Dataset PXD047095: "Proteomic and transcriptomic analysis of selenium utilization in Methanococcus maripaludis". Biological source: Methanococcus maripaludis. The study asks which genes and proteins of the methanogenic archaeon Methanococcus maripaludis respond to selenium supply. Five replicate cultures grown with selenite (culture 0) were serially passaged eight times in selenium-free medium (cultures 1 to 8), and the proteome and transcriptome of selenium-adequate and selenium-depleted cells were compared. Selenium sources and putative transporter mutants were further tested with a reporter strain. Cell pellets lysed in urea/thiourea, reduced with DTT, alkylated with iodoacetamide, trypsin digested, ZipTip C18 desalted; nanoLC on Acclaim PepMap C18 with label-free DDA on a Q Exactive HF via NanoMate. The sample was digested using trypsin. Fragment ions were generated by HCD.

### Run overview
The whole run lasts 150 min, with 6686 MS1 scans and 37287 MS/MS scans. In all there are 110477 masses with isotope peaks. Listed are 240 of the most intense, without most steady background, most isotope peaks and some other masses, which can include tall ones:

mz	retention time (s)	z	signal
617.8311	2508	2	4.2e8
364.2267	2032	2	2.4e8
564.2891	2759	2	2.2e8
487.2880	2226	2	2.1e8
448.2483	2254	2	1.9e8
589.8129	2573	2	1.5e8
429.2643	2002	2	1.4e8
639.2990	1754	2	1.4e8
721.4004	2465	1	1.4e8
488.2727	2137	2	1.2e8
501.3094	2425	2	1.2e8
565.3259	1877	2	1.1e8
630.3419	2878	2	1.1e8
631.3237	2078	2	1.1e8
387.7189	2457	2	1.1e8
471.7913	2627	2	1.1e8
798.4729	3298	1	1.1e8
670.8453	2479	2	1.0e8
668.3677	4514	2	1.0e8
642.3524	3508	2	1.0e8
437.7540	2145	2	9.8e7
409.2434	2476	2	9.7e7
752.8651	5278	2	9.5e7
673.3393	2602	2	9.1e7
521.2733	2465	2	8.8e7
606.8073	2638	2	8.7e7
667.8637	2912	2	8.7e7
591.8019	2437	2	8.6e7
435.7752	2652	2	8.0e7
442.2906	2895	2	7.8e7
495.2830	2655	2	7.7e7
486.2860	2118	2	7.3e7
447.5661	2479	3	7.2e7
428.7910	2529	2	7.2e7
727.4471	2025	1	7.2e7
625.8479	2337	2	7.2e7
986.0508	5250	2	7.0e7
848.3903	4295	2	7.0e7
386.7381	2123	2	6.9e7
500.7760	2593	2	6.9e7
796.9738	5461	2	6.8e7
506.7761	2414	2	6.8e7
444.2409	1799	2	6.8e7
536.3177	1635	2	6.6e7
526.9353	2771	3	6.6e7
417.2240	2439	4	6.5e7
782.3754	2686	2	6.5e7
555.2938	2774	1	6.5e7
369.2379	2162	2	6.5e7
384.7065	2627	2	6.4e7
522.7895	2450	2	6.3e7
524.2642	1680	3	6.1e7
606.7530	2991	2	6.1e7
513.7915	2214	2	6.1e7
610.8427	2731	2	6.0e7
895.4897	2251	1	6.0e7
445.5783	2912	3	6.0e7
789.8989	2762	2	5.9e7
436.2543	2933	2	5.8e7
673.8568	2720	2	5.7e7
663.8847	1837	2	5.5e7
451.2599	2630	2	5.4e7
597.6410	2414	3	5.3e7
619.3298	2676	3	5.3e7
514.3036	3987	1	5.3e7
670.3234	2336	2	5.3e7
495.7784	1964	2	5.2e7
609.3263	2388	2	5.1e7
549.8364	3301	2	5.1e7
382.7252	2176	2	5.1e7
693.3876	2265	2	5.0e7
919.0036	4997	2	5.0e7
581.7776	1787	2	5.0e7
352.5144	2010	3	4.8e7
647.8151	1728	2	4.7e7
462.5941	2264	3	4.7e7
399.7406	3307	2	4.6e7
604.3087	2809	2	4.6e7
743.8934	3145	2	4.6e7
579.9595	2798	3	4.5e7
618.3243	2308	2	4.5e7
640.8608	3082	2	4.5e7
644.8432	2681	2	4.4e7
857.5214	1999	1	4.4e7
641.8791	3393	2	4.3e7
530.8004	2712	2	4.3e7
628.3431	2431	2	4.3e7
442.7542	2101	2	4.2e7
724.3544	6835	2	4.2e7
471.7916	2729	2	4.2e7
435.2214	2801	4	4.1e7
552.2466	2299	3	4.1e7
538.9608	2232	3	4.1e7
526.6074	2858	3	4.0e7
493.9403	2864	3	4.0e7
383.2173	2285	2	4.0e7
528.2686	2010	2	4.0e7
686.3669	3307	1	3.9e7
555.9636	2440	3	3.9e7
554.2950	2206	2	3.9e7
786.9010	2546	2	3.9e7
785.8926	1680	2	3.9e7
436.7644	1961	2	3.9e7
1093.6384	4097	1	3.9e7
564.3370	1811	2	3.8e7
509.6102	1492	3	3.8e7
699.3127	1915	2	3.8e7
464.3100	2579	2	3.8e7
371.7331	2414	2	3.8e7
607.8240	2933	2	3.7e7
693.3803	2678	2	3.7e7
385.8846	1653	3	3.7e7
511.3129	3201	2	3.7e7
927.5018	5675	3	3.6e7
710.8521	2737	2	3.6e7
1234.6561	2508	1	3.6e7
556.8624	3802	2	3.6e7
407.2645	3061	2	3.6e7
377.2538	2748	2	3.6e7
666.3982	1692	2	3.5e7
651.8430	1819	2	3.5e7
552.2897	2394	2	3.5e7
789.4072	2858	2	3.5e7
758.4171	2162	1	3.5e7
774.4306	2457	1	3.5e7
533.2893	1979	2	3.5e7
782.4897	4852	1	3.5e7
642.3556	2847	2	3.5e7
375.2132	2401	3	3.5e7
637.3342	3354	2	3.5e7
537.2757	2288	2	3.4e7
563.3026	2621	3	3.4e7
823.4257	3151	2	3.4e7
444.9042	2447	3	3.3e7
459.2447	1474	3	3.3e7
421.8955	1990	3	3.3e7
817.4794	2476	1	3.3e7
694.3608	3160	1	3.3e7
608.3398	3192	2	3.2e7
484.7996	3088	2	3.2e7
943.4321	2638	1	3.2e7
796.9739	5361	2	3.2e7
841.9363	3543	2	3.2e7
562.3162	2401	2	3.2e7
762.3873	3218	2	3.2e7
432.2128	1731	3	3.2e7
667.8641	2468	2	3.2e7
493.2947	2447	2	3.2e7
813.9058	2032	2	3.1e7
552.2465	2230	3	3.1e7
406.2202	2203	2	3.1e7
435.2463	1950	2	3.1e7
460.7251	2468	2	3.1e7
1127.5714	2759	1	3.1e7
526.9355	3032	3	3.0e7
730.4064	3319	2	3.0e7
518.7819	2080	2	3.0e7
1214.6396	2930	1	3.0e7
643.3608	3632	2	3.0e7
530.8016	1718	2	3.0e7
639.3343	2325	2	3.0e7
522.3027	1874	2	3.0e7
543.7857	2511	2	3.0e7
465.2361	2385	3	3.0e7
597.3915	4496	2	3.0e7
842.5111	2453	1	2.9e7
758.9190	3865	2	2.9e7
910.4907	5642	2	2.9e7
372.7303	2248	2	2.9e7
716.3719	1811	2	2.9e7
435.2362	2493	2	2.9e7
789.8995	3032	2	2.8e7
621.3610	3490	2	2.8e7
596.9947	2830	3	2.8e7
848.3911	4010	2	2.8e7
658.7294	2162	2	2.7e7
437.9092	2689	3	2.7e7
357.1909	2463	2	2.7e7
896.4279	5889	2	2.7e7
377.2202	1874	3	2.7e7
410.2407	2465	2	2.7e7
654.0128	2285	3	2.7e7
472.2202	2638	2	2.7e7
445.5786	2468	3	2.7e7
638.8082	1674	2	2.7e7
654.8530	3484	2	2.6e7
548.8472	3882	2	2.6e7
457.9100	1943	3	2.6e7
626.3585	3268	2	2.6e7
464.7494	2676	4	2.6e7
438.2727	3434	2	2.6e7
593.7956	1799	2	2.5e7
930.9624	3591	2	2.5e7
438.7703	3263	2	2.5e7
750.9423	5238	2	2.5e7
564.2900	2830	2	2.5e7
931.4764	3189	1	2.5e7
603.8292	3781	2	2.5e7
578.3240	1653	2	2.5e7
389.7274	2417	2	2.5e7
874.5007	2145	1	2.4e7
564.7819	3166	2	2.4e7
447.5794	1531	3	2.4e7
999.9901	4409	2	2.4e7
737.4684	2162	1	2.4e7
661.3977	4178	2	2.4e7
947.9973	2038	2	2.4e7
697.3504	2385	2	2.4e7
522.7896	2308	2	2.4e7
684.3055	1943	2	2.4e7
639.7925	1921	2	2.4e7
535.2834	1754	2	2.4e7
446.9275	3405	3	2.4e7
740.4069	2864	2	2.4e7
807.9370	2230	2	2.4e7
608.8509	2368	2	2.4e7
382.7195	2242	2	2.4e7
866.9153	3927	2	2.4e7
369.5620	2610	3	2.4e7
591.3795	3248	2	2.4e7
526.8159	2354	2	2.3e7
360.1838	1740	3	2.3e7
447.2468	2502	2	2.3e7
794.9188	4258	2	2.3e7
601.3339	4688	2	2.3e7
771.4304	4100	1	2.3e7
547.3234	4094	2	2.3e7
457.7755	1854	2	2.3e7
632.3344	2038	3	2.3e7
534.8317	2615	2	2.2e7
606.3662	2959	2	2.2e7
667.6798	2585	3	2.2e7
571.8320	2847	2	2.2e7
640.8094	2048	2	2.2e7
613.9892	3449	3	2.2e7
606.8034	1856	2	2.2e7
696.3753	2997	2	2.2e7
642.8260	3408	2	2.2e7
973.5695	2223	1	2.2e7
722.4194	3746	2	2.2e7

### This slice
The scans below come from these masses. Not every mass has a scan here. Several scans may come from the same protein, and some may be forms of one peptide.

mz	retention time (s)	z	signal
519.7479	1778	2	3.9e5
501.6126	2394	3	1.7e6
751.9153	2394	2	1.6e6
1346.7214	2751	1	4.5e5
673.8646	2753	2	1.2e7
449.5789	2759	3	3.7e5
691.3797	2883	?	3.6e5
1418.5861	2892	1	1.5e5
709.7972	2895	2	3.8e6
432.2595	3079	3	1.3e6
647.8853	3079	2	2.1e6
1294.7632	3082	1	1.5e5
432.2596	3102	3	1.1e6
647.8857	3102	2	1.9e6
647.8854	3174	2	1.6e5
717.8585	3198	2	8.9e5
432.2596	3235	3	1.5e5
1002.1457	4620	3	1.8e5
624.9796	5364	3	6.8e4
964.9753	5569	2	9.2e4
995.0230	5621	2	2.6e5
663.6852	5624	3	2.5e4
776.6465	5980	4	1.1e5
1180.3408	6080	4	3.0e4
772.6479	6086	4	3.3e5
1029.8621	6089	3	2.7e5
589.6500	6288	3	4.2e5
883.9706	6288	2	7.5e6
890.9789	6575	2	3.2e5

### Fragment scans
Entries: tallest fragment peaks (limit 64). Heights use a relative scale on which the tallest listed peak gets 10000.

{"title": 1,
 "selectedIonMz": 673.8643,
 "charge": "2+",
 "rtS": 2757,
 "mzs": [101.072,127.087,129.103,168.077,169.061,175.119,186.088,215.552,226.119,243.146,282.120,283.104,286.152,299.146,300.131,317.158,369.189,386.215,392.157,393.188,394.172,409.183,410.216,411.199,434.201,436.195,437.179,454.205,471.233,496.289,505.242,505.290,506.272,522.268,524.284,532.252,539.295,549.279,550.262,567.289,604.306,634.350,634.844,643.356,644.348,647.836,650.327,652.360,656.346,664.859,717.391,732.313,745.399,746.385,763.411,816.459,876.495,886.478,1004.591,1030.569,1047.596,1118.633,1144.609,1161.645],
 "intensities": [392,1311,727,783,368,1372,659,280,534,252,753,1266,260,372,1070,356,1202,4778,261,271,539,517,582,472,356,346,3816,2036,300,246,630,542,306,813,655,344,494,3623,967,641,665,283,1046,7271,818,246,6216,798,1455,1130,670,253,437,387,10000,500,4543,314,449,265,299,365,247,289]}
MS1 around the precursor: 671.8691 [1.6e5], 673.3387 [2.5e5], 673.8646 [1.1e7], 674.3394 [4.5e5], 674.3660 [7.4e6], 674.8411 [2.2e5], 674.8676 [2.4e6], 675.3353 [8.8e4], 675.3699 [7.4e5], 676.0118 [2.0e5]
Peptide call: QGNK[Carbamyl]ILTYPNR - highly likely
From: Archaeal glutamate synthase [NADPH] (gltB, A0A2L1CAS6)
Marked peaks: y6 (763.41), y5 (650.33), y3 (386.22), y7 (876.50), y4 (549.28), b4-NH3 (454.21), y1 (175.12), b3-NH3 (283.10), y3-NH3 (369.19), prec-H2O++ (664.86), b3 (300.13), b2-H2O (168.08), b3-H2O (282.12), b2 (186.09), b5-NH3 (567.29), y6-H2O (745.40), a1 (101.07), y6-NH3 (746.39), b2-NH3 (169.06), y5-NH3++ (317.16), y4-NH3 (532.25), b4 (471.23), y8 (1047.60), y9 (1161.65), y8-NH3 (1030.57), int NK[Carbamyl] (286.15), y9-NH3 (1144.61)

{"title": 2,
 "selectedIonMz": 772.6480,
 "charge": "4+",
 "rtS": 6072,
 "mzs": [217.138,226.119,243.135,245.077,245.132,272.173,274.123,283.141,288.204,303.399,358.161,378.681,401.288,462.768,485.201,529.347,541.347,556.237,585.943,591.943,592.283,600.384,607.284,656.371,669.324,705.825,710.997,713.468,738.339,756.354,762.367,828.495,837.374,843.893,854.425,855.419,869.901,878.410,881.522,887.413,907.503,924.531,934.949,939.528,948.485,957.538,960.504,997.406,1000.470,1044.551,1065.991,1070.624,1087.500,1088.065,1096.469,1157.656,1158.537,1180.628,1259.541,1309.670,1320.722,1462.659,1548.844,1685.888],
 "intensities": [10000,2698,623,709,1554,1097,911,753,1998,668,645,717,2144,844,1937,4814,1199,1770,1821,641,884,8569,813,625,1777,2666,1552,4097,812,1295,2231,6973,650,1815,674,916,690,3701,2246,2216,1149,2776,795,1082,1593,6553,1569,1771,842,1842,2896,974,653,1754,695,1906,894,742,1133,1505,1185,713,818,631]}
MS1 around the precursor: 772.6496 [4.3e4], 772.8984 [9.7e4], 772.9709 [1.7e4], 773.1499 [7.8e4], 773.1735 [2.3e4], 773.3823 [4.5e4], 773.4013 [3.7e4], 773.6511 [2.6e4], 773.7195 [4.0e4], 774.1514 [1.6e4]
Peptide call: MIPQGSDAISPAPHHDIYSIEDLAQLIR - almost certain
From: Archaeal glutamate synthase [NADPH] (gltB, A0A2L1CAS6)
Marked peaks: a2 (217.14), y5 (600.38), y7 (828.50), y8 (957.54), y4 (529.35), y6 (713.47), int PQ (226.12), y3 (401.29), y2 (288.20), int PQGSD (485.20), y10 (1157.66), y18++ (1044.55), int PQGSDA (556.24), y19++ (1088.07), y26+++ (948.49), y16++ (960.50), b2 (245.13), y24++ (1309.67), y11 (1320.72), y8-H2O (939.53), y9 (1070.62), b10 (1000.47), int PQG (283.14), int ED (245.08), int IED (358.16), y14 (1685.89), int IE (243.14)

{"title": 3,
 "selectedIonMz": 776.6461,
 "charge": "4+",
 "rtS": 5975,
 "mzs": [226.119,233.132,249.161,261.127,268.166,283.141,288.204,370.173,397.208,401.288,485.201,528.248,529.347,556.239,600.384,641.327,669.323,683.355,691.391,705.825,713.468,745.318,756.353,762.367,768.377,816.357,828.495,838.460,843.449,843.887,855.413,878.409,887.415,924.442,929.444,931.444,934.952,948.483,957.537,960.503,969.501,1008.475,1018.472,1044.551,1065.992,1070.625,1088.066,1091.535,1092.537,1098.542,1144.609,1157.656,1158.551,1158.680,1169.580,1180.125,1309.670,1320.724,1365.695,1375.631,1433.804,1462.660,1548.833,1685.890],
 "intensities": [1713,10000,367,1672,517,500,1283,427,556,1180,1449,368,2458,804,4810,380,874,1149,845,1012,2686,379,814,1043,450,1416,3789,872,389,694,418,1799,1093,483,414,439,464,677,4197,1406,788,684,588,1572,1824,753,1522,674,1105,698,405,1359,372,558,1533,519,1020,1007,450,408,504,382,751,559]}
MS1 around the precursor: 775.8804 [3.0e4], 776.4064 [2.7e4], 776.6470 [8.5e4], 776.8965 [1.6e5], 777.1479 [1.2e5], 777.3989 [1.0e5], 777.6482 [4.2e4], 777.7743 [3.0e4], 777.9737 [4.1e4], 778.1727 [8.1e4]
Relative to scan 2, the neutral mass is about 15.99 Da heavier. The peaks in common include scan 2's y10, y11, y14, y16++, y18++, y19++, y24++ and y26+++. Shifted by that mass: scan 2's b2 to 261.13.
Peptide call: M[Oxidation]IPQGSDAISPAPHHDIYSIEDLAQLIR - almost certain
From: Archaeal glutamate synthase [NADPH] (gltB, A0A2L1CAS6)
Marked peaks: a2 (233.13), y5 (600.38), y8 (957.54), y7 (828.50), y6 (713.47), y4 (529.35), int PQ (226.12), b2 (261.13), y18++ (1044.55), y19++ (1088.07), int PQGSD (485.20), b8 (816.36), y16++ (960.50), y10 (1157.66), y2 (288.20), y3 (401.29), y24++ (1309.67), y11 (1320.72), int PQGSDA (556.24), y9 (1070.63), y13 (1548.83), b19-H2O++ (1008.48), y26+++ (948.48), y14 (1685.89), y21++ (1180.13), y12 (1433.80), int PQG (283.14), int PQGS (370.17), b9 (929.44), y20++ (1144.61), y14++ (843.45), b7 (745.32)

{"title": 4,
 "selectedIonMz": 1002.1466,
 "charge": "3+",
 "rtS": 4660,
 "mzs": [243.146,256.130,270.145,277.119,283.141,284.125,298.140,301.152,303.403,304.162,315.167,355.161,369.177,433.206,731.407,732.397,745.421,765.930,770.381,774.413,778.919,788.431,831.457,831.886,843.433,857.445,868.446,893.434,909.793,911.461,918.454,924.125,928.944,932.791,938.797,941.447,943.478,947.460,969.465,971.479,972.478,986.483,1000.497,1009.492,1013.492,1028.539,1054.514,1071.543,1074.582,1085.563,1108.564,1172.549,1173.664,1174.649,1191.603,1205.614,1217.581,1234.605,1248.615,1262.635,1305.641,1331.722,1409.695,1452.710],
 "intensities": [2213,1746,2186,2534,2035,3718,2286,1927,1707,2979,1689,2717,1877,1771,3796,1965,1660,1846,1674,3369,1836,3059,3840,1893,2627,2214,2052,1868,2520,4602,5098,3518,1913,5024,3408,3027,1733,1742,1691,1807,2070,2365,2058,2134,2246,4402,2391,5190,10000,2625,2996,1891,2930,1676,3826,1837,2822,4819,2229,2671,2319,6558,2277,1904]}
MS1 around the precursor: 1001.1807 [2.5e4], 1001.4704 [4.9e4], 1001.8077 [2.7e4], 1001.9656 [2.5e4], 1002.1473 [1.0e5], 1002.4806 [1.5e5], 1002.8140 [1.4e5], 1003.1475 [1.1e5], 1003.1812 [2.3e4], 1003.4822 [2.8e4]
Peptide call: no peptide assigned

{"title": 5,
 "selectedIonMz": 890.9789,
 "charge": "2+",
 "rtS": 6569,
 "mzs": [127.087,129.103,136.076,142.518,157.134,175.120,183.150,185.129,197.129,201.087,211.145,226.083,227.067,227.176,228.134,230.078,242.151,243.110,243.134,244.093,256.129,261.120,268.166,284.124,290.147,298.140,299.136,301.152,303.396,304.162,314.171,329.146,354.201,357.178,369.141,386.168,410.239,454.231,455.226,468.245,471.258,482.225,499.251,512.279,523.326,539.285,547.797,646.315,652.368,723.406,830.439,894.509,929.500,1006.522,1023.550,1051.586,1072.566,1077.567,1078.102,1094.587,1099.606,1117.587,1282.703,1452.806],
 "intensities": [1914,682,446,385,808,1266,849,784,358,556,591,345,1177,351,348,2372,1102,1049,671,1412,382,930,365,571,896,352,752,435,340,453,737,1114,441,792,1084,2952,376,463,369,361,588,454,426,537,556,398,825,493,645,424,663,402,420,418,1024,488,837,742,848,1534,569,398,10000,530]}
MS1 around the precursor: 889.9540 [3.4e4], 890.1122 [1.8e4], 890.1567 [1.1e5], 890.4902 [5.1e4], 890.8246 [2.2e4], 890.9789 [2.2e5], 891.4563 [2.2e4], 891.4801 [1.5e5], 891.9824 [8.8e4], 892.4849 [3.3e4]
Peptide call: DNVGIPIE[Methyl]VAIAAVDDR - highly likely
From: Archaeal glutamate synthase [NADPH] (gltB, A0A2L1CAS6)
Marked peaks: y12 (1282.70), b4 (386.17), b2 (230.08), y1 (175.12), b3 (329.15), int AAV (242.15), b4-NH3 (369.14), y2 (290.15), int IP-CO (183.15), y10 (1072.57), int AI-CO (157.13), int AAVD (357.18), int AI (185.13), int E[Methyl]VA (314.17), int E[Methyl]V (243.13), y8 (830.44), int IP (211.15), a5 (471.26), y14 (1452.81), y6 (646.32), b5-NH3 (482.23), int PIE[Methyl] (354.20), a3 (301.15), b5 (499.25), y9 (929.50), int GIP (268.17)

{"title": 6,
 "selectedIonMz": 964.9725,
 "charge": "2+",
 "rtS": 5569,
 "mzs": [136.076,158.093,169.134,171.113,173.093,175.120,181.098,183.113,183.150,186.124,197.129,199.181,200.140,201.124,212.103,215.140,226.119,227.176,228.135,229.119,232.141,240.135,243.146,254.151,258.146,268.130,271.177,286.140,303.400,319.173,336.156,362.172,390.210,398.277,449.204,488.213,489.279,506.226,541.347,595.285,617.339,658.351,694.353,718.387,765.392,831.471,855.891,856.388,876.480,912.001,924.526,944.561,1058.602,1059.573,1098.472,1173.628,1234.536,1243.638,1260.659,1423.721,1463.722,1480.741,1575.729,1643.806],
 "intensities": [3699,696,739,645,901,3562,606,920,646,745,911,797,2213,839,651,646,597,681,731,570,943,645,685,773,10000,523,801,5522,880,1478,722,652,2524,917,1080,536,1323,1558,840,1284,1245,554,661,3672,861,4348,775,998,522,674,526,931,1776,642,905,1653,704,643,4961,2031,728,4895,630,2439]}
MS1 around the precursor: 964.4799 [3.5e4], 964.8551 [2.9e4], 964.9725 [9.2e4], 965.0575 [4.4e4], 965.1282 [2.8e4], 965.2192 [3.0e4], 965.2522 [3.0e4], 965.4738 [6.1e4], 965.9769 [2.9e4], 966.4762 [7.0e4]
Peptide call: D[Carbamidomethyl]LYGYSDNIITQVASGR - less likely; alternatively [Carbamidomethyl]-DLYGYSDNIITQVASGR - less likely
Positional isomers that this scan does not fully resolve.
From: Archaeal glutamate synthase [NADPH] (gltB, A0A2L1CAS6), if the peptide is right
Marked peaks under the best match: a2 (258.15), b2 (286.14), y12 (1260.66), y14 (1480.74), y8 (831.47), immonium Y (136.08), y7 (718.39), y1 (175.12), y4 (390.21), y15 (1643.81), int NI-CO (200.14), y13 (1423.72), y10 (1058.60), y11 (1173.63), b4 (506.23), y3 (319.17), y5 (489.28), y6 (617.34), b3 (449.20), y2 (232.14), y9 (944.56), int IT-H2O (197.13), b9 (1098.47), int II-CO (199.18), int NI (228.14), y14-NH3 (1463.72), y1-NH3 (158.09), int II (227.18), int IT (215.14), int VA (171.11), y12-NH3 (1243.64), b4-H2O (488.21), b2-H2O (268.13)

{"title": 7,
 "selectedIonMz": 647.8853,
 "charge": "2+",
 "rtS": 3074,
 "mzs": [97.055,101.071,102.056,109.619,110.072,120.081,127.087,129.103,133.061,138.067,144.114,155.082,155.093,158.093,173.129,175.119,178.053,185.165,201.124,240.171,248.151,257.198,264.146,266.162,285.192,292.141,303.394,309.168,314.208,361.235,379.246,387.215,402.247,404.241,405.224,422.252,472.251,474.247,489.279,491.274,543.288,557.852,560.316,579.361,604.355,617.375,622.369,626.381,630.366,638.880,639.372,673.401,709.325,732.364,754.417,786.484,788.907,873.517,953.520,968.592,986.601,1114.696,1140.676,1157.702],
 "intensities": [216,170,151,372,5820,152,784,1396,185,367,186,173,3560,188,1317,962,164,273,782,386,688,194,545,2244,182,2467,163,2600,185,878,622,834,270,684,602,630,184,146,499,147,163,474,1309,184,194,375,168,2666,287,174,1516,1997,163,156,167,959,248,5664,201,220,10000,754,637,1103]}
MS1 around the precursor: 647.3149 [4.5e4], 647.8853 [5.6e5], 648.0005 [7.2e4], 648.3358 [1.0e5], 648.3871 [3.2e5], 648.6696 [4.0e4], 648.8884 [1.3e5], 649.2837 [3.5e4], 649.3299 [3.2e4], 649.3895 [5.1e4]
Peptide call: HK[Carbamyl]ISIIASGGIR - highly likely
From: Archaeal glutamate synthase [NADPH] (gltB, A0A2L1CAS6)
Marked peaks: y10 (986.60), immonium H (110.07), y9 (873.52), b2 (309.17), b2-NH3 (292.14), y7 (673.40), prec-NH3++ (639.37), int IS-CO (173.13), y6 (560.32), y11 (1157.70), y1 (175.12), y8 (786.48), int IS (201.12), b3-H2O (404.24), y11-NH3 (1140.68), b3 (422.25), b3-NH3 (405.22), y5 (489.28), y4 (402.25), y10-H2O (968.59), b5-H2O (604.36), int K[Carbamyl]I-CO (257.20), y1-NH3 (158.09), int ISI (314.21), y5-NH3 (472.25), int K[Carbamyl]I (285.19), prec-H2O++ (638.88), b5 (622.37), y6-NH3 (543.29), b4-H2O (491.27)

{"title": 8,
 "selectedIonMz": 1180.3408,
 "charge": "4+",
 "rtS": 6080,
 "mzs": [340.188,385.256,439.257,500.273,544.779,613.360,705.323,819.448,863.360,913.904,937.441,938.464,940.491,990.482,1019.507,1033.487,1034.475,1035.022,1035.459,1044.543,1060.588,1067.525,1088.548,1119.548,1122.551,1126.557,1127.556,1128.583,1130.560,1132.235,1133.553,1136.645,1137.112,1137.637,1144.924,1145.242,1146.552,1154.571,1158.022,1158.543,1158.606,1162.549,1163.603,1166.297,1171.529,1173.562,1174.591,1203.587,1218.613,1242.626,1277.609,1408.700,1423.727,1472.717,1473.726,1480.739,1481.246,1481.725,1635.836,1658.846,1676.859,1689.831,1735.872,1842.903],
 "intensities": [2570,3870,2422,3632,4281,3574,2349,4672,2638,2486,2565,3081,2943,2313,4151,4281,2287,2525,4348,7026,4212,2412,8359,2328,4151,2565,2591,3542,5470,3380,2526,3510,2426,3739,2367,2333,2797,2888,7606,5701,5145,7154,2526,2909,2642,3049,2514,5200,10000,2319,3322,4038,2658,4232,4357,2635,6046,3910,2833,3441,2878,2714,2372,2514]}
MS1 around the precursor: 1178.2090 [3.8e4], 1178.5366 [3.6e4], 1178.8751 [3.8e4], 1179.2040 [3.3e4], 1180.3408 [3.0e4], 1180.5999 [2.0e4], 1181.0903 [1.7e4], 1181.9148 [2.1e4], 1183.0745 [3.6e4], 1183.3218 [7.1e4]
Peptide call: no peptide assigned

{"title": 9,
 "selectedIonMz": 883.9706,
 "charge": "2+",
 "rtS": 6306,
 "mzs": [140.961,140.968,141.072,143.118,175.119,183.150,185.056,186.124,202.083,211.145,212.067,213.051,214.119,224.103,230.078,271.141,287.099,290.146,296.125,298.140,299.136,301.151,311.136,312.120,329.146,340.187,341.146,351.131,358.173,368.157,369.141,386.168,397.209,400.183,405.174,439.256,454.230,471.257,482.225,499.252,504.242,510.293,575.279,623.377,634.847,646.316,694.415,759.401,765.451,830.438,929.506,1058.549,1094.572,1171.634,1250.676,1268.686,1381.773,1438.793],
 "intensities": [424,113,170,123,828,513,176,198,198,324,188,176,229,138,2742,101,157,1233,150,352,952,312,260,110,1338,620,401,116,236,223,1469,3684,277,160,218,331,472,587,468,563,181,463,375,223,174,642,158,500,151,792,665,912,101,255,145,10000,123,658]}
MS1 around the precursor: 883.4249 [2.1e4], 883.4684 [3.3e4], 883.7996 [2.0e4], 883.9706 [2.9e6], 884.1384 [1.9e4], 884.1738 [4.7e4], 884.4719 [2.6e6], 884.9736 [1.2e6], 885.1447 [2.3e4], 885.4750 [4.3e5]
Compared with scan 5, the neutral mass is about 14.02 Da lighter. The peaks in common include that scan's b3, b4, b5, y1, y2, y6, y8 and y9. Shifted by that mass: that scan's y10 to 1058.55, y12 to 1268.69, y14 to 1438.79.
Peptide call: DNVGIPIEVAIAAVDDR - almost certain
From: Archaeal glutamate synthase [NADPH] (gltB, A0A2L1CAS6)
Marked peaks: y12 (1268.69), b4 (386.17), b2 (230.08), b4-NH3 (369.14), b3 (329.15), y2 (290.15), y10 (1058.55), y1 (175.12), y8 (830.44), y9 (929.51), y14 (1438.79), y6 (646.32), int PIE (340.19), a5 (471.26), b5 (499.25), int IP-CO (183.15), y7 (759.40), b5-NH3 (482.23), int PIEVA (510.29), y5 (575.28), int PIEV (439.26), int IP (211.15), a3 (301.15), b3-H2O (311.14), y11 (1171.63), a4 (358.17), int NV (214.12), b4-H2O (368.16), int PIEVAI (623.38), y3 (405.17), a2 (202.08), int NV-CO (186.12), b2-H2O (212.07), y4 (504.24), b2-NH3 (213.05), y12++ (634.85), y12-H2O (1250.68), y13 (1381.77), b3-NH3 (312.12), int NVG (271.14)

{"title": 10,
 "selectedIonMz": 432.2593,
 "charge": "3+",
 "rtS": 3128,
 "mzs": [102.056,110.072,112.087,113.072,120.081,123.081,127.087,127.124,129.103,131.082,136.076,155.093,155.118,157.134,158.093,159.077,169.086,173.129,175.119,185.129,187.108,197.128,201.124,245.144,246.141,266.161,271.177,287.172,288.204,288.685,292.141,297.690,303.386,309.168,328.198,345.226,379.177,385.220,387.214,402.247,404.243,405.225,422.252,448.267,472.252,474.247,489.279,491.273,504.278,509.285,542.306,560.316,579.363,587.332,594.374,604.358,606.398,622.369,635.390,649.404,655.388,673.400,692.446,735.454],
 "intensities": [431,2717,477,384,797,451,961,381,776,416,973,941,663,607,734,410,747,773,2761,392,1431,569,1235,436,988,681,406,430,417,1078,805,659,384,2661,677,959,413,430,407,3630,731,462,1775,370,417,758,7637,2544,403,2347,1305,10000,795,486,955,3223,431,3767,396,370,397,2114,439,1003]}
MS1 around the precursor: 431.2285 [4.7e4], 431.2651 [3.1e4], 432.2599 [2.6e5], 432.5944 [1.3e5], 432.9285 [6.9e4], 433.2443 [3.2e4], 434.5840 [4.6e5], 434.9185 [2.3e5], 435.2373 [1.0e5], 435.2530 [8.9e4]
Same neutral mass as scan 7, at another charge. Shared peaks include that scan's b2, b3, b5, y1, y4, y5, y6 and y7.
Peptide call: HK[Carbamyl]ISIIASGGIR - highly likely
From: Archaeal glutamate synthase [NADPH] (gltB, A0A2L1CAS6)
Marked peaks: y6 (560.32), y5 (489.28), b5 (622.37), y4 (402.25), b5-H2O (604.36), y1 (175.12), immonium H (110.07), b2 (309.17), b4-H2O (491.27), b4 (509.29), y7 (673.40), b3 (422.25), y6-H2O (542.31), int IS (201.12), b6 (735.45), b4-H2O++ (246.14), y3 (345.23), a5 (594.37), b2-NH3 (292.14), int IS-CO (173.13), y1-NH3 (158.09), b3-H2O (404.24), y3-NH3 (328.20), int IA-CO (157.13), immonium R-NH3 (112.09), b3-NH3 (405.23), y5++ (245.14), y4-NH3 (385.22), y5-NH3 (472.25), y2 (288.20), int AS-CO (131.08), int AS (159.08), y2-NH3 (271.18), y7-H2O (655.39), int IA (185.13)

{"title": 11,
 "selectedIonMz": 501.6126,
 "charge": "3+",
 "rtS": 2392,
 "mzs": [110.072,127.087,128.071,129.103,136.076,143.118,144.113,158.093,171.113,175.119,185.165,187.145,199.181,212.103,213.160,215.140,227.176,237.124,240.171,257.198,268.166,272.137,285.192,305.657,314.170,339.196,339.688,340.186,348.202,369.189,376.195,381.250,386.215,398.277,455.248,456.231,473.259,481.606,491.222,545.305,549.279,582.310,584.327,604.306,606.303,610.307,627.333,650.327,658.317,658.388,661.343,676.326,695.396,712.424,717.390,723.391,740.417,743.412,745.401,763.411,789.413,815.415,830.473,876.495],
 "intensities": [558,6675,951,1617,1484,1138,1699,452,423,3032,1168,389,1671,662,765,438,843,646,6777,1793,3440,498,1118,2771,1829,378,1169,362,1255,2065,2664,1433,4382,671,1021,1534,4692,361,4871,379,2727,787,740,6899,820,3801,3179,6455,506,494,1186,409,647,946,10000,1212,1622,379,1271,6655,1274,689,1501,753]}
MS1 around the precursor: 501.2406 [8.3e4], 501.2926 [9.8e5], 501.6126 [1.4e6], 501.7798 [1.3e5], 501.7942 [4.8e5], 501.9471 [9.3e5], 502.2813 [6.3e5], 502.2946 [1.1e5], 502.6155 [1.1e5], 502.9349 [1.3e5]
Against scan 1, this peptide measures about 156.10 Da heavier. Recurring here: that scan's y1, y3, y4, y5, y6 and y7. Moved by the same mass: scan 1's b3 to 456.23 (b4 here), b4 to 627.33 (b5 here).
Peptide call: RQGNK[Carbamyl]ILTYPNR - highly likely
From: Archaeal glutamate synthase [NADPH] (gltB, A0A2L1CAS6)
Marked peaks: y6 (763.41), y5 (650.33), y3 (386.22), b5-NH3 (610.31), b5 (627.33), y1 (175.12), b5-NH3++ (305.66), y4 (549.28), y3-NH3 (369.19), b5++ (314.17), b6 (740.42), b4 (456.23), immonium Y (136.08), y6-H2O (745.40), b6-NH3 (723.39), a6 (712.42), y7 (876.50), int K[Carbamyl]IL (398.28), y2-NH3 (272.14), y1-NH3 (158.09)

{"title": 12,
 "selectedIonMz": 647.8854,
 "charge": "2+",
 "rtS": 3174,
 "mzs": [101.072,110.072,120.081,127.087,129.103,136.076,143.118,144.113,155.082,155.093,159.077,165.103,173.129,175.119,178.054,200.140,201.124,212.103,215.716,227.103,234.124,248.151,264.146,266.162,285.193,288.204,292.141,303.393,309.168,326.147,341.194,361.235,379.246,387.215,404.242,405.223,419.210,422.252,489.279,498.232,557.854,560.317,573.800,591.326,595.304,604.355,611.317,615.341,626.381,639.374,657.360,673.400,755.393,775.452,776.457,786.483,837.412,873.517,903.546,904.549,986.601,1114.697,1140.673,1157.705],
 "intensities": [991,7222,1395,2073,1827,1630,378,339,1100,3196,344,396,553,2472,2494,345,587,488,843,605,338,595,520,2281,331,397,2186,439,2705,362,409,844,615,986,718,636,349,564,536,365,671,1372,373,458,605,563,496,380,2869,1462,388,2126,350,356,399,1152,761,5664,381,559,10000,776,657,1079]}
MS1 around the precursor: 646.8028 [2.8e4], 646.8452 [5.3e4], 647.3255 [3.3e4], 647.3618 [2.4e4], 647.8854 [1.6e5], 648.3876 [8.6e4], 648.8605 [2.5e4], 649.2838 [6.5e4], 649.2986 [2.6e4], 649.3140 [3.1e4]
The same neutral mass as scan 10, in a different charge state. The peaks in common include scan 10's b2, b3, y1, y2, y5, y6 and y7.
Peptide call: HK[Carbamyl]ISIIASGGIR - more likely than not; alternatively [Carbamyl]-HKISIIASGGIR - less likely
Positional isomers that this scan does not fully resolve.
From: Archaeal glutamate synthase [NADPH] (gltB, A0A2L1CAS6)
Marked peaks under the best match: y10 (986.60), immonium H (110.07), y9 (873.52), b2 (309.17), y1 (175.12), b2-NH3 (292.14), y7 (673.40), prec-NH3++ (639.37), y6 (560.32), y8 (786.48), y11 (1157.71), b3-H2O (404.24), y11-NH3 (1140.67), b3-NH3 (405.22), int IS (201.12), b3 (422.25), b5-H2O (604.36), int IS-CO (173.13), y5 (489.28), y2 (288.20), int AS (159.08), int K[Carbamyl]I (285.19)

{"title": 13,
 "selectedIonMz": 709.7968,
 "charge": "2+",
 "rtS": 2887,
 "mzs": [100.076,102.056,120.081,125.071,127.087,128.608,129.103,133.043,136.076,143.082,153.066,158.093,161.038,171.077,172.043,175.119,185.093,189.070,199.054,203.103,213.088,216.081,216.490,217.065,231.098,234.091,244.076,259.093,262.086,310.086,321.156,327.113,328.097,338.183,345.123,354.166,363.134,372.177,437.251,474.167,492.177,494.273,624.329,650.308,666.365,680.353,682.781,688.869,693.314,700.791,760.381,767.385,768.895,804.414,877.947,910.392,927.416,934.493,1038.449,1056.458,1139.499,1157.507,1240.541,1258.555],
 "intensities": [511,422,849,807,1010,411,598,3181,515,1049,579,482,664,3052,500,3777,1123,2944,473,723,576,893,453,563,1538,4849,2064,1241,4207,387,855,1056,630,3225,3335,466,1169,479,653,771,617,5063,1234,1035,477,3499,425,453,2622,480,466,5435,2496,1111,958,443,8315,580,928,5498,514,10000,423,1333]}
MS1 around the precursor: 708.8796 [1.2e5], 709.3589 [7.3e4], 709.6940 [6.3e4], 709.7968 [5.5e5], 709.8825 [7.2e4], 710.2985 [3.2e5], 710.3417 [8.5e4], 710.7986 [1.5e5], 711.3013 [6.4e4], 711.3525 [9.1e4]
Peptide call: C[Carbamidomethyl]TTEC[Carbamidomethyl]SWGVYR - almost certain
From: Archaeal glutamate synthase [NADPH] (gltB, A0A2L1CAS6)
Marked peaks: y9 (1157.51), y7 (927.42), y8 (1056.46), y6 (767.39), y4 (494.27), a2 (234.09), b2 (262.09), y1 (175.12), y5 (680.35), b3-H2O (345.12), y2 (338.18), a1 (133.04), b2-H2O (244.08), int TE (231.10), y10 (1258.56), b3 (363.13), int TT-H2O (185.09), y8-H2O (1038.45), y2-NH3 (321.16), b4-H2O (474.17), int TT (203.10), y3 (437.25), b4 (492.18), int TE-H2O (213.09), immonium Y (136.08), y9-H2O (1139.50), y1-NH3 (158.09), prec-H2O++ (700.79), y7-NH3 (910.39), y10-H2O (1240.54), immonium E (102.06)

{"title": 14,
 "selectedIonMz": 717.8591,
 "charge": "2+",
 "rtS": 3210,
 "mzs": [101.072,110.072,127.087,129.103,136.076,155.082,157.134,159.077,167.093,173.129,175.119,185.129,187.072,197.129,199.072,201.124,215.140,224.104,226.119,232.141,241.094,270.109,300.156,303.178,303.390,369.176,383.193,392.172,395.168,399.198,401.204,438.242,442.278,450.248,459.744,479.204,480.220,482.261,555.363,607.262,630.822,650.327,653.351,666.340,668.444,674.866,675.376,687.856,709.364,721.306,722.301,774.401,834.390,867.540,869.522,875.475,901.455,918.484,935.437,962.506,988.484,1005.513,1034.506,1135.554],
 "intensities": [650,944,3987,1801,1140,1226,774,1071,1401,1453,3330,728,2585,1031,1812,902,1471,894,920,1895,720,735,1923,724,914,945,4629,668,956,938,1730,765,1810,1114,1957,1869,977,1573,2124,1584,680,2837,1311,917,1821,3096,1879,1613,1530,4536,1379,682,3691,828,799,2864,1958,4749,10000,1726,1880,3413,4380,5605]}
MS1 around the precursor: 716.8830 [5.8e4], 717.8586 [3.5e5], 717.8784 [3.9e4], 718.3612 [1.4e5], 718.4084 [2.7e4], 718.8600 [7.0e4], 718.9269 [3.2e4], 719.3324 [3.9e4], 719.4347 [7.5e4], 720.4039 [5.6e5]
Peptide call: DAITVTLNQSC[Carbamidomethyl]GR - almost certain
From: Archaeal glutamate synthase [NADPH] (gltB, A0A2L1CAS6)
Marked peaks: y8 (935.44), y10 (1135.55), b4-H2O (383.19), y6 (721.31), y9 (1034.51), y7 (834.39), y1 (175.12), b2 (187.07), b3 (300.16), y2 (232.14), y4 (479.20), b4 (401.20), y5 (607.26), b5-H2O (482.26), int IT (215.14), int TV-CO (173.13), a2 (159.08), int IT-H2O (197.13), int TV (201.12), int AI-CO (157.13), int AI (185.13), y3 (392.17), immonium Q (101.07)

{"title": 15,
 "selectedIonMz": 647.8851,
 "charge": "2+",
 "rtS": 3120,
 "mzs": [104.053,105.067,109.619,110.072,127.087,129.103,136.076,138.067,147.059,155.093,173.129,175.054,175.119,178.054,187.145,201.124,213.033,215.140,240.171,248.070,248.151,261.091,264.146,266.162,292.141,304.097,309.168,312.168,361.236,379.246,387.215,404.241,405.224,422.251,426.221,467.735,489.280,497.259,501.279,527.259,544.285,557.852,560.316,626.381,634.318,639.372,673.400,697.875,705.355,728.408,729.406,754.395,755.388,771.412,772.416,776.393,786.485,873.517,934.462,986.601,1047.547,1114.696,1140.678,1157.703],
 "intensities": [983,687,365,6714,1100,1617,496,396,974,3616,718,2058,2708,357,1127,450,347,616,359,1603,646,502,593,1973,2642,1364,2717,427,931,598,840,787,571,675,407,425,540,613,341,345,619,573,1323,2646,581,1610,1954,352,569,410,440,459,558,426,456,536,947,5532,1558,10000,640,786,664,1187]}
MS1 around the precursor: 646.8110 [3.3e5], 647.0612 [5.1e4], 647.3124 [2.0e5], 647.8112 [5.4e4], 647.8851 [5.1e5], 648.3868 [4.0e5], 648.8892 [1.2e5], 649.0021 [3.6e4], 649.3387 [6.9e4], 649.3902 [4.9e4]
Same precursor as scan 7. Recurring here: that scan's y1, y5, y6, y7, y8, y9, y10 and y11.
Peptide call: HK[Carbamyl]ISIIASGGIR - more likely than not; alternatively [Carbamyl]-HKISIIASGGIR - less likely
Positional isomers that this scan does not fully resolve.
From: Archaeal glutamate synthase [NADPH] (gltB, A0A2L1CAS6)
Marked peaks under the best match: y10 (986.60), immonium H (110.07), y9 (873.52), b2 (309.17), y1 (175.12), b2-NH3 (292.14), y7 (673.40), prec-NH3++ (639.37), y6 (560.32), y11 (1157.70), y8 (786.49), b3-H2O (404.24), int IS-CO (173.13), b3 (422.25), y11-NH3 (1140.68), b3-NH3 (405.22), y5 (489.28), int IS (201.12)

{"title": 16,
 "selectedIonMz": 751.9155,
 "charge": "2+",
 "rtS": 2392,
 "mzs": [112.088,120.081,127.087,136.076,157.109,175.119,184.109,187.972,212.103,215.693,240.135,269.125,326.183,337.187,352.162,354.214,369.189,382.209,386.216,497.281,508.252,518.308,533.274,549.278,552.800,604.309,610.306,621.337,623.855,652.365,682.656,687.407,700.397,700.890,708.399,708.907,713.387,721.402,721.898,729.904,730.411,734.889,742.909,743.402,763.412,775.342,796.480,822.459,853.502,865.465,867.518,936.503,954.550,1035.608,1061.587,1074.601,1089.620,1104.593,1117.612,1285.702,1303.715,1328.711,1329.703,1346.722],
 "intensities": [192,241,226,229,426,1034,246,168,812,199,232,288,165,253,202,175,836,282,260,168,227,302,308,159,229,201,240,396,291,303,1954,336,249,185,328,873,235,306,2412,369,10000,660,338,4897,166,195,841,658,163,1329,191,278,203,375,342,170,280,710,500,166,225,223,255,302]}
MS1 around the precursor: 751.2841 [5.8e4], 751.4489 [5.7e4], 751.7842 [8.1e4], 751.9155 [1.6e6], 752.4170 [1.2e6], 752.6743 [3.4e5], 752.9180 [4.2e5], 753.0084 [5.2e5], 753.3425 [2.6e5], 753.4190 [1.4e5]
Same neutral mass as scan 11, at another charge and at about the same time. Shared peaks include scan 11's y1, y3, y4 and y6.
Peptide call: RQGNK[Carbamyl]ILTYPNR - about even; alternatively [Carbamyl]-RQGNKILTYPNR - less likely
Positional isomers that this scan does not fully resolve.
From: Archaeal glutamate synthase [NADPH] (gltB, A0A2L1CAS6), if the peptide is right
Marked peaks under the best match: prec-NH3++ (743.40), y1 (175.12), y3-NH3 (369.19), b9 (1117.61), y1-H2O (157.11), prec-H2O++ (742.91), y11 (1346.72), y6++ (382.21), a9 (1089.62), y3 (386.22), y11-NH3 (1329.70), b5-NH3 (610.31), immonium Y (136.08), b11 (1328.71), b8 (954.55), immonium R-NH3 (112.09), y6 (763.41), b7 (853.50), y4 (549.28)

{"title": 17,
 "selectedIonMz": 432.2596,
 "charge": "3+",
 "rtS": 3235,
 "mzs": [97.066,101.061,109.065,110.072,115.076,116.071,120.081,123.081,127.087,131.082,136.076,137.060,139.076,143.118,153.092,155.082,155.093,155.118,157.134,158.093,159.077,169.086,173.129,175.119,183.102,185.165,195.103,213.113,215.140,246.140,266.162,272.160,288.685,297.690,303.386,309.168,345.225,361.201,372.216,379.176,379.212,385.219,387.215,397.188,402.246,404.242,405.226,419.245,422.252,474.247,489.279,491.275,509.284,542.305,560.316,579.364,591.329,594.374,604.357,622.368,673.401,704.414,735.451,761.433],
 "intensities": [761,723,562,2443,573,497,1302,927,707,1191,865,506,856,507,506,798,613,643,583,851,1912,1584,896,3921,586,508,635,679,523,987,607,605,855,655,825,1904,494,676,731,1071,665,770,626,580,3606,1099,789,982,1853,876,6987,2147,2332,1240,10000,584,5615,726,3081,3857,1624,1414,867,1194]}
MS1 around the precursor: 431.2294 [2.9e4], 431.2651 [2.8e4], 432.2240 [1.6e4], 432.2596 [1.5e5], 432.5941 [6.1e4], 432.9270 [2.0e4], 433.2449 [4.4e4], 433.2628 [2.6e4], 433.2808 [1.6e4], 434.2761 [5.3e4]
The same precursor as scan 10, but 2 min later. Shared peaks include scan 10's b5, b6, y1, y3, y4, y5, y6 and y7.
Peptide call: HK[Carbamyl]ISIIASGGIR - highly likely
From: Archaeal glutamate synthase [NADPH] (gltB, A0A2L1CAS6)
Marked peaks: y6 (560.32), y5 (489.28), y1 (175.12), b5 (622.37), y4 (402.25), b5-H2O (604.36), immonium H (110.07), b4 (509.28), b4-H2O (491.28), int AS (159.08), b2 (309.17), b3 (422.25), y7 (673.40), y6-H2O (542.31), int AS-CO (131.08), b3-H2O (404.24), b4-H2O++ (246.14), b6 (735.45), y1-NH3 (158.09), b3-NH3 (405.23), y4-NH3 (385.22), a5 (594.37), int IAS (272.16), y3 (345.23)

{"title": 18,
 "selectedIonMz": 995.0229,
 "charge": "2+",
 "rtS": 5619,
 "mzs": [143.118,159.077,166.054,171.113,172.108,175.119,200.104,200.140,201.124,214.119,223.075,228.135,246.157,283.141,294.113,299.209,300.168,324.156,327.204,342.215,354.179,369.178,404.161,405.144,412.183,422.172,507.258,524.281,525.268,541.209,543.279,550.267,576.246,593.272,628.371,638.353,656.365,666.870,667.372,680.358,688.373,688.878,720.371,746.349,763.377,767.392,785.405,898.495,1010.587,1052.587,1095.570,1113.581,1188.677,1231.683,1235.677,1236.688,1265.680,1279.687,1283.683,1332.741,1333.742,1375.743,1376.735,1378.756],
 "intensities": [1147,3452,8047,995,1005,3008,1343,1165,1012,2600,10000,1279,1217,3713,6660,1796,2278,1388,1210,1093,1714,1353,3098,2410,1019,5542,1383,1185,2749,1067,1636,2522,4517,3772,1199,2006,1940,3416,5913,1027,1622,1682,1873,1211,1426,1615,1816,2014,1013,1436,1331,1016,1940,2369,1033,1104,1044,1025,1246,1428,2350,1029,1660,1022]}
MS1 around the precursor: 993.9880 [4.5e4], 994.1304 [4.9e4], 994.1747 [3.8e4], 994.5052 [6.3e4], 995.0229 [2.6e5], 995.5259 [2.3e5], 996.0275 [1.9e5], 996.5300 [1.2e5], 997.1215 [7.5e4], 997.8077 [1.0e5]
Peptide call: GVGLSEIELNTLGIK[Carbamyl]QAGM[Oxidation] - highly likely
From: Archaeal glutamate synthase [NADPH] (gltB, A0A2L1CAS6)
Marked peaks: y2 (223.08), y1 (166.05), y3 (294.11), y4 (422.17), y5-NH3 (576.25), y5 (593.27), y2-CH4SO (159.08), y4-H2O (404.16), b6-H2O (525.27), b3 (214.12), y4-NH3 (405.14), int K[Carbamyl]Q (300.17), b9 (898.50), b7-H2O (638.35), b7 (656.37), b8 (785.41), a4 (299.21), b6 (543.28), b8-H2O (767.39), y7 (763.38), int QA (200.10), b11-H2O (1095.57), int LN (228.14), b13 (1283.68), y7-NH3 (746.35), b4 (327.20), a7 (628.37), int LN-CO (200.14), int GL-CO (143.12), int GIK[Carbamyl] (342.22), b13-H2O (1265.68), b14-H2O (1378.76), b11 (1113.58), int LS (201.12), int QA-CO (172.11), int GL (171.11)

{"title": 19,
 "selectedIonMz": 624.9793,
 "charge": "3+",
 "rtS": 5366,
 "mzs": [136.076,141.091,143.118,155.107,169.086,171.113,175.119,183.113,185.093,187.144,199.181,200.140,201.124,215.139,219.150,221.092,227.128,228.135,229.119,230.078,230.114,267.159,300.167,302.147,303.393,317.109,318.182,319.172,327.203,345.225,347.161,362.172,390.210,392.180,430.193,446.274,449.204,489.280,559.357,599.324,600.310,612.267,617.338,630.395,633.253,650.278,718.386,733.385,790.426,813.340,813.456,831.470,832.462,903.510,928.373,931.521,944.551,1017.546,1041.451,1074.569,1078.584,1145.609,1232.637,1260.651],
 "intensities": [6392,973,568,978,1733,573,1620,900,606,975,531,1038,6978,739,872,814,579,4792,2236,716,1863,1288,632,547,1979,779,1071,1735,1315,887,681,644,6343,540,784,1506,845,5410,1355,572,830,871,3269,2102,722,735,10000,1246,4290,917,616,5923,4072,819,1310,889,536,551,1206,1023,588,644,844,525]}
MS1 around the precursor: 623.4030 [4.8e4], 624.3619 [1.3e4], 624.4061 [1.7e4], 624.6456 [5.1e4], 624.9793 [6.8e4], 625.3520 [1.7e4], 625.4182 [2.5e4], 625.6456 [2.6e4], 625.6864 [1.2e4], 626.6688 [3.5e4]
Peptide call: DLYGYSDNIITQVASGR isolated at M+1 - almost certain
From: Archaeal glutamate synthase [NADPH] (gltB, A0A2L1CAS6)
Marked peaks: y7 (718.39), a2 (201.12), immonium Y (136.08), y4 (390.21), y8 (831.47), y5 (489.28), int NI (228.14), y6 (617.34), b2 (229.12), int TQ (230.11), y3 (319.17), y1 (175.12), b8 (928.37), b9 (1041.45), int NI-CO (200.14), int IT-CO (187.14), b5 (612.27), b4 (449.20), y6-NH3 (600.31), int YG (221.09), int SDNI (430.19), int SDN (317.11), int IT (215.14), int DN (230.08), y6-H2O++ (300.17), y8-H2O (813.46), int VA (171.11), y6-H2O (599.32), int VA-CO (143.12), y3-NH3 (302.15), b3 (392.18), y9 (944.55), y12 (1260.65)

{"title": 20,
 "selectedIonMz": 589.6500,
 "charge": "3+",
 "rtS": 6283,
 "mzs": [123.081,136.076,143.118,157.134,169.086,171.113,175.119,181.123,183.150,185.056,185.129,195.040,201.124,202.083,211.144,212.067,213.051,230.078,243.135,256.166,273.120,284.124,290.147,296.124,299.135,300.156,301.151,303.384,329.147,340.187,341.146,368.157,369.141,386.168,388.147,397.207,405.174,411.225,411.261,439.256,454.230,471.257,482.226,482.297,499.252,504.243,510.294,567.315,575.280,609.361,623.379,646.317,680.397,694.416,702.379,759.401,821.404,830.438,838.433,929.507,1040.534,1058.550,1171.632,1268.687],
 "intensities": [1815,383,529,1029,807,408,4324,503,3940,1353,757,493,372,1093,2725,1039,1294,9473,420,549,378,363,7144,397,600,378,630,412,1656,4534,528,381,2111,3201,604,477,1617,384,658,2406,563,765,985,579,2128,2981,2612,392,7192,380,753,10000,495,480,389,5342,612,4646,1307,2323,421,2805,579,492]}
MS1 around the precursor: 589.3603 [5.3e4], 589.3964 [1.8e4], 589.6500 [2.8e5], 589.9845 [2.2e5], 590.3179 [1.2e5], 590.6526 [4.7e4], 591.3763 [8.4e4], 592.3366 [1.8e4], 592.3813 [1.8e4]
The same neutral mass as scan 9, in a different charge state and at about the same time. The peaks in common include scan 9's y5, y6, y7, y8, y9, y10, y11 and y12.
Peptide call: DNVGIPIEVAIAAVDDR - almost certain
From: Archaeal glutamate synthase [NADPH] (gltB, A0A2L1CAS6)
Marked peaks: y6 (646.32), b2 (230.08), y5 (575.28), y2 (290.15), y7 (759.40), y8 (830.44), int PIE (340.19), y1 (175.12), int IP-CO (183.15), b4 (386.17), y4 (504.24), y10 (1058.55), int IP (211.14), int PIEVA (510.29), int PIEV (439.26), y9 (929.51), b5 (499.25), b4-NH3 (369.14), b3 (329.15), y3 (405.17), b8 (838.43), b2-NH3 (213.05), a2 (202.08), b2-H2O (212.07), int AI-CO (157.13), b5-NH3 (482.23), a5 (471.26), int AI (185.13), int PIEVAI (623.38), a3 (301.15), b8-NH3 (821.40), y3-NH3 (388.15), y11 (1171.63), int AIA (256.17), int GI-CO (143.12), y12 (1268.69), y10-H2O (1040.53), int IE (243.14), int GI (171.11), b4-H2O (368.16), int EVA (300.16), y2-NH3 (273.12)

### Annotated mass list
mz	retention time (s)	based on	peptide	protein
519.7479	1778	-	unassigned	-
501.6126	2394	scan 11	RQGNK[Carbamyl]ILTYPNR	gltB
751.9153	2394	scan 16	RQGNK[Carbamyl]ILTYPNR (uncertain)	gltB, if the peptide is right
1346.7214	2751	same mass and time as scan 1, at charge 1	QGNK[Carbamyl]ILTYPNR	gltB
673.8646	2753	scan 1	QGNK[Carbamyl]ILTYPNR	gltB
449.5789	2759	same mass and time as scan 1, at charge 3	QGNK[Carbamyl]ILTYPNR	gltB
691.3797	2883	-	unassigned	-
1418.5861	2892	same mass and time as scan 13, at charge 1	C[Carbamidomethyl]TTEC[Carbamidomethyl]SWGVYR	gltB
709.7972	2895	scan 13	C[Carbamidomethyl]TTEC[Carbamidomethyl]SWGVYR	gltB
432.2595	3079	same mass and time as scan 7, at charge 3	HK[Carbamyl]ISIIASGGIR	gltB
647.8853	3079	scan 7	HK[Carbamyl]ISIIASGGIR	gltB
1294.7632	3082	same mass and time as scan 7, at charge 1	HK[Carbamyl]ISIIASGGIR	gltB
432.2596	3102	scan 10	HK[Carbamyl]ISIIASGGIR	gltB
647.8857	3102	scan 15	HK[Carbamyl]ISIIASGGIR (site uncertain)	gltB
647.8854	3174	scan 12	HK[Carbamyl]ISIIASGGIR (site uncertain)	gltB
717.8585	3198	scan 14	DAITVTLNQSC[Carbamidomethyl]GR	gltB
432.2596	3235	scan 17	HK[Carbamyl]ISIIASGGIR	gltB
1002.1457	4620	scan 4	unassigned	-
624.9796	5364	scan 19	DLYGYSDNIITQVASGR isolated at M+1	gltB
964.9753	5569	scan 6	D[Carbamidomethyl]LYGYSDNIITQVASGR (only a guess)	gltB, if the peptide is right
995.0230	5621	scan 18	GVGLSEIELNTLGIK[Carbamyl]QAGM[Oxidation]	gltB
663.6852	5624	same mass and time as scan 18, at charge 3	GVGLSEIELNTLGIK[Carbamyl]QAGM[Oxidation]	gltB
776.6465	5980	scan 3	M[Oxidation]IPQGSDAISPAPHHDIYSIEDLAQLIR	gltB
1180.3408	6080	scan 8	unassigned	-
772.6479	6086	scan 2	MIPQGSDAISPAPHHDIYSIEDLAQLIR	gltB
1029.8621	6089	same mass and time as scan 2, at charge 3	MIPQGSDAISPAPHHDIYSIEDLAQLIR	gltB
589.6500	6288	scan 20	DNVGIPIEVAIAAVDDR	gltB
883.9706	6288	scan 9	DNVGIPIEVAIAAVDDR	gltB
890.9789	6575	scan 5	DNVGIPIE[Methyl]VAIAAVDDR	gltB

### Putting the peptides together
- Scans 1, 2, 3, 5, 7, 9, 10, 11, 12, 13, 14, 15, 17, 18, 19 and 20: 9 peptides of Archaeal glutamate synthase [NADPH] (gltB, A0A2L1CAS6). These scans cover residues 25-47, 61-73, 217-233, 277-304, 359-375, 383-394 and 492-510 of its 510 residues. Scans 6 and 16 may belong here too.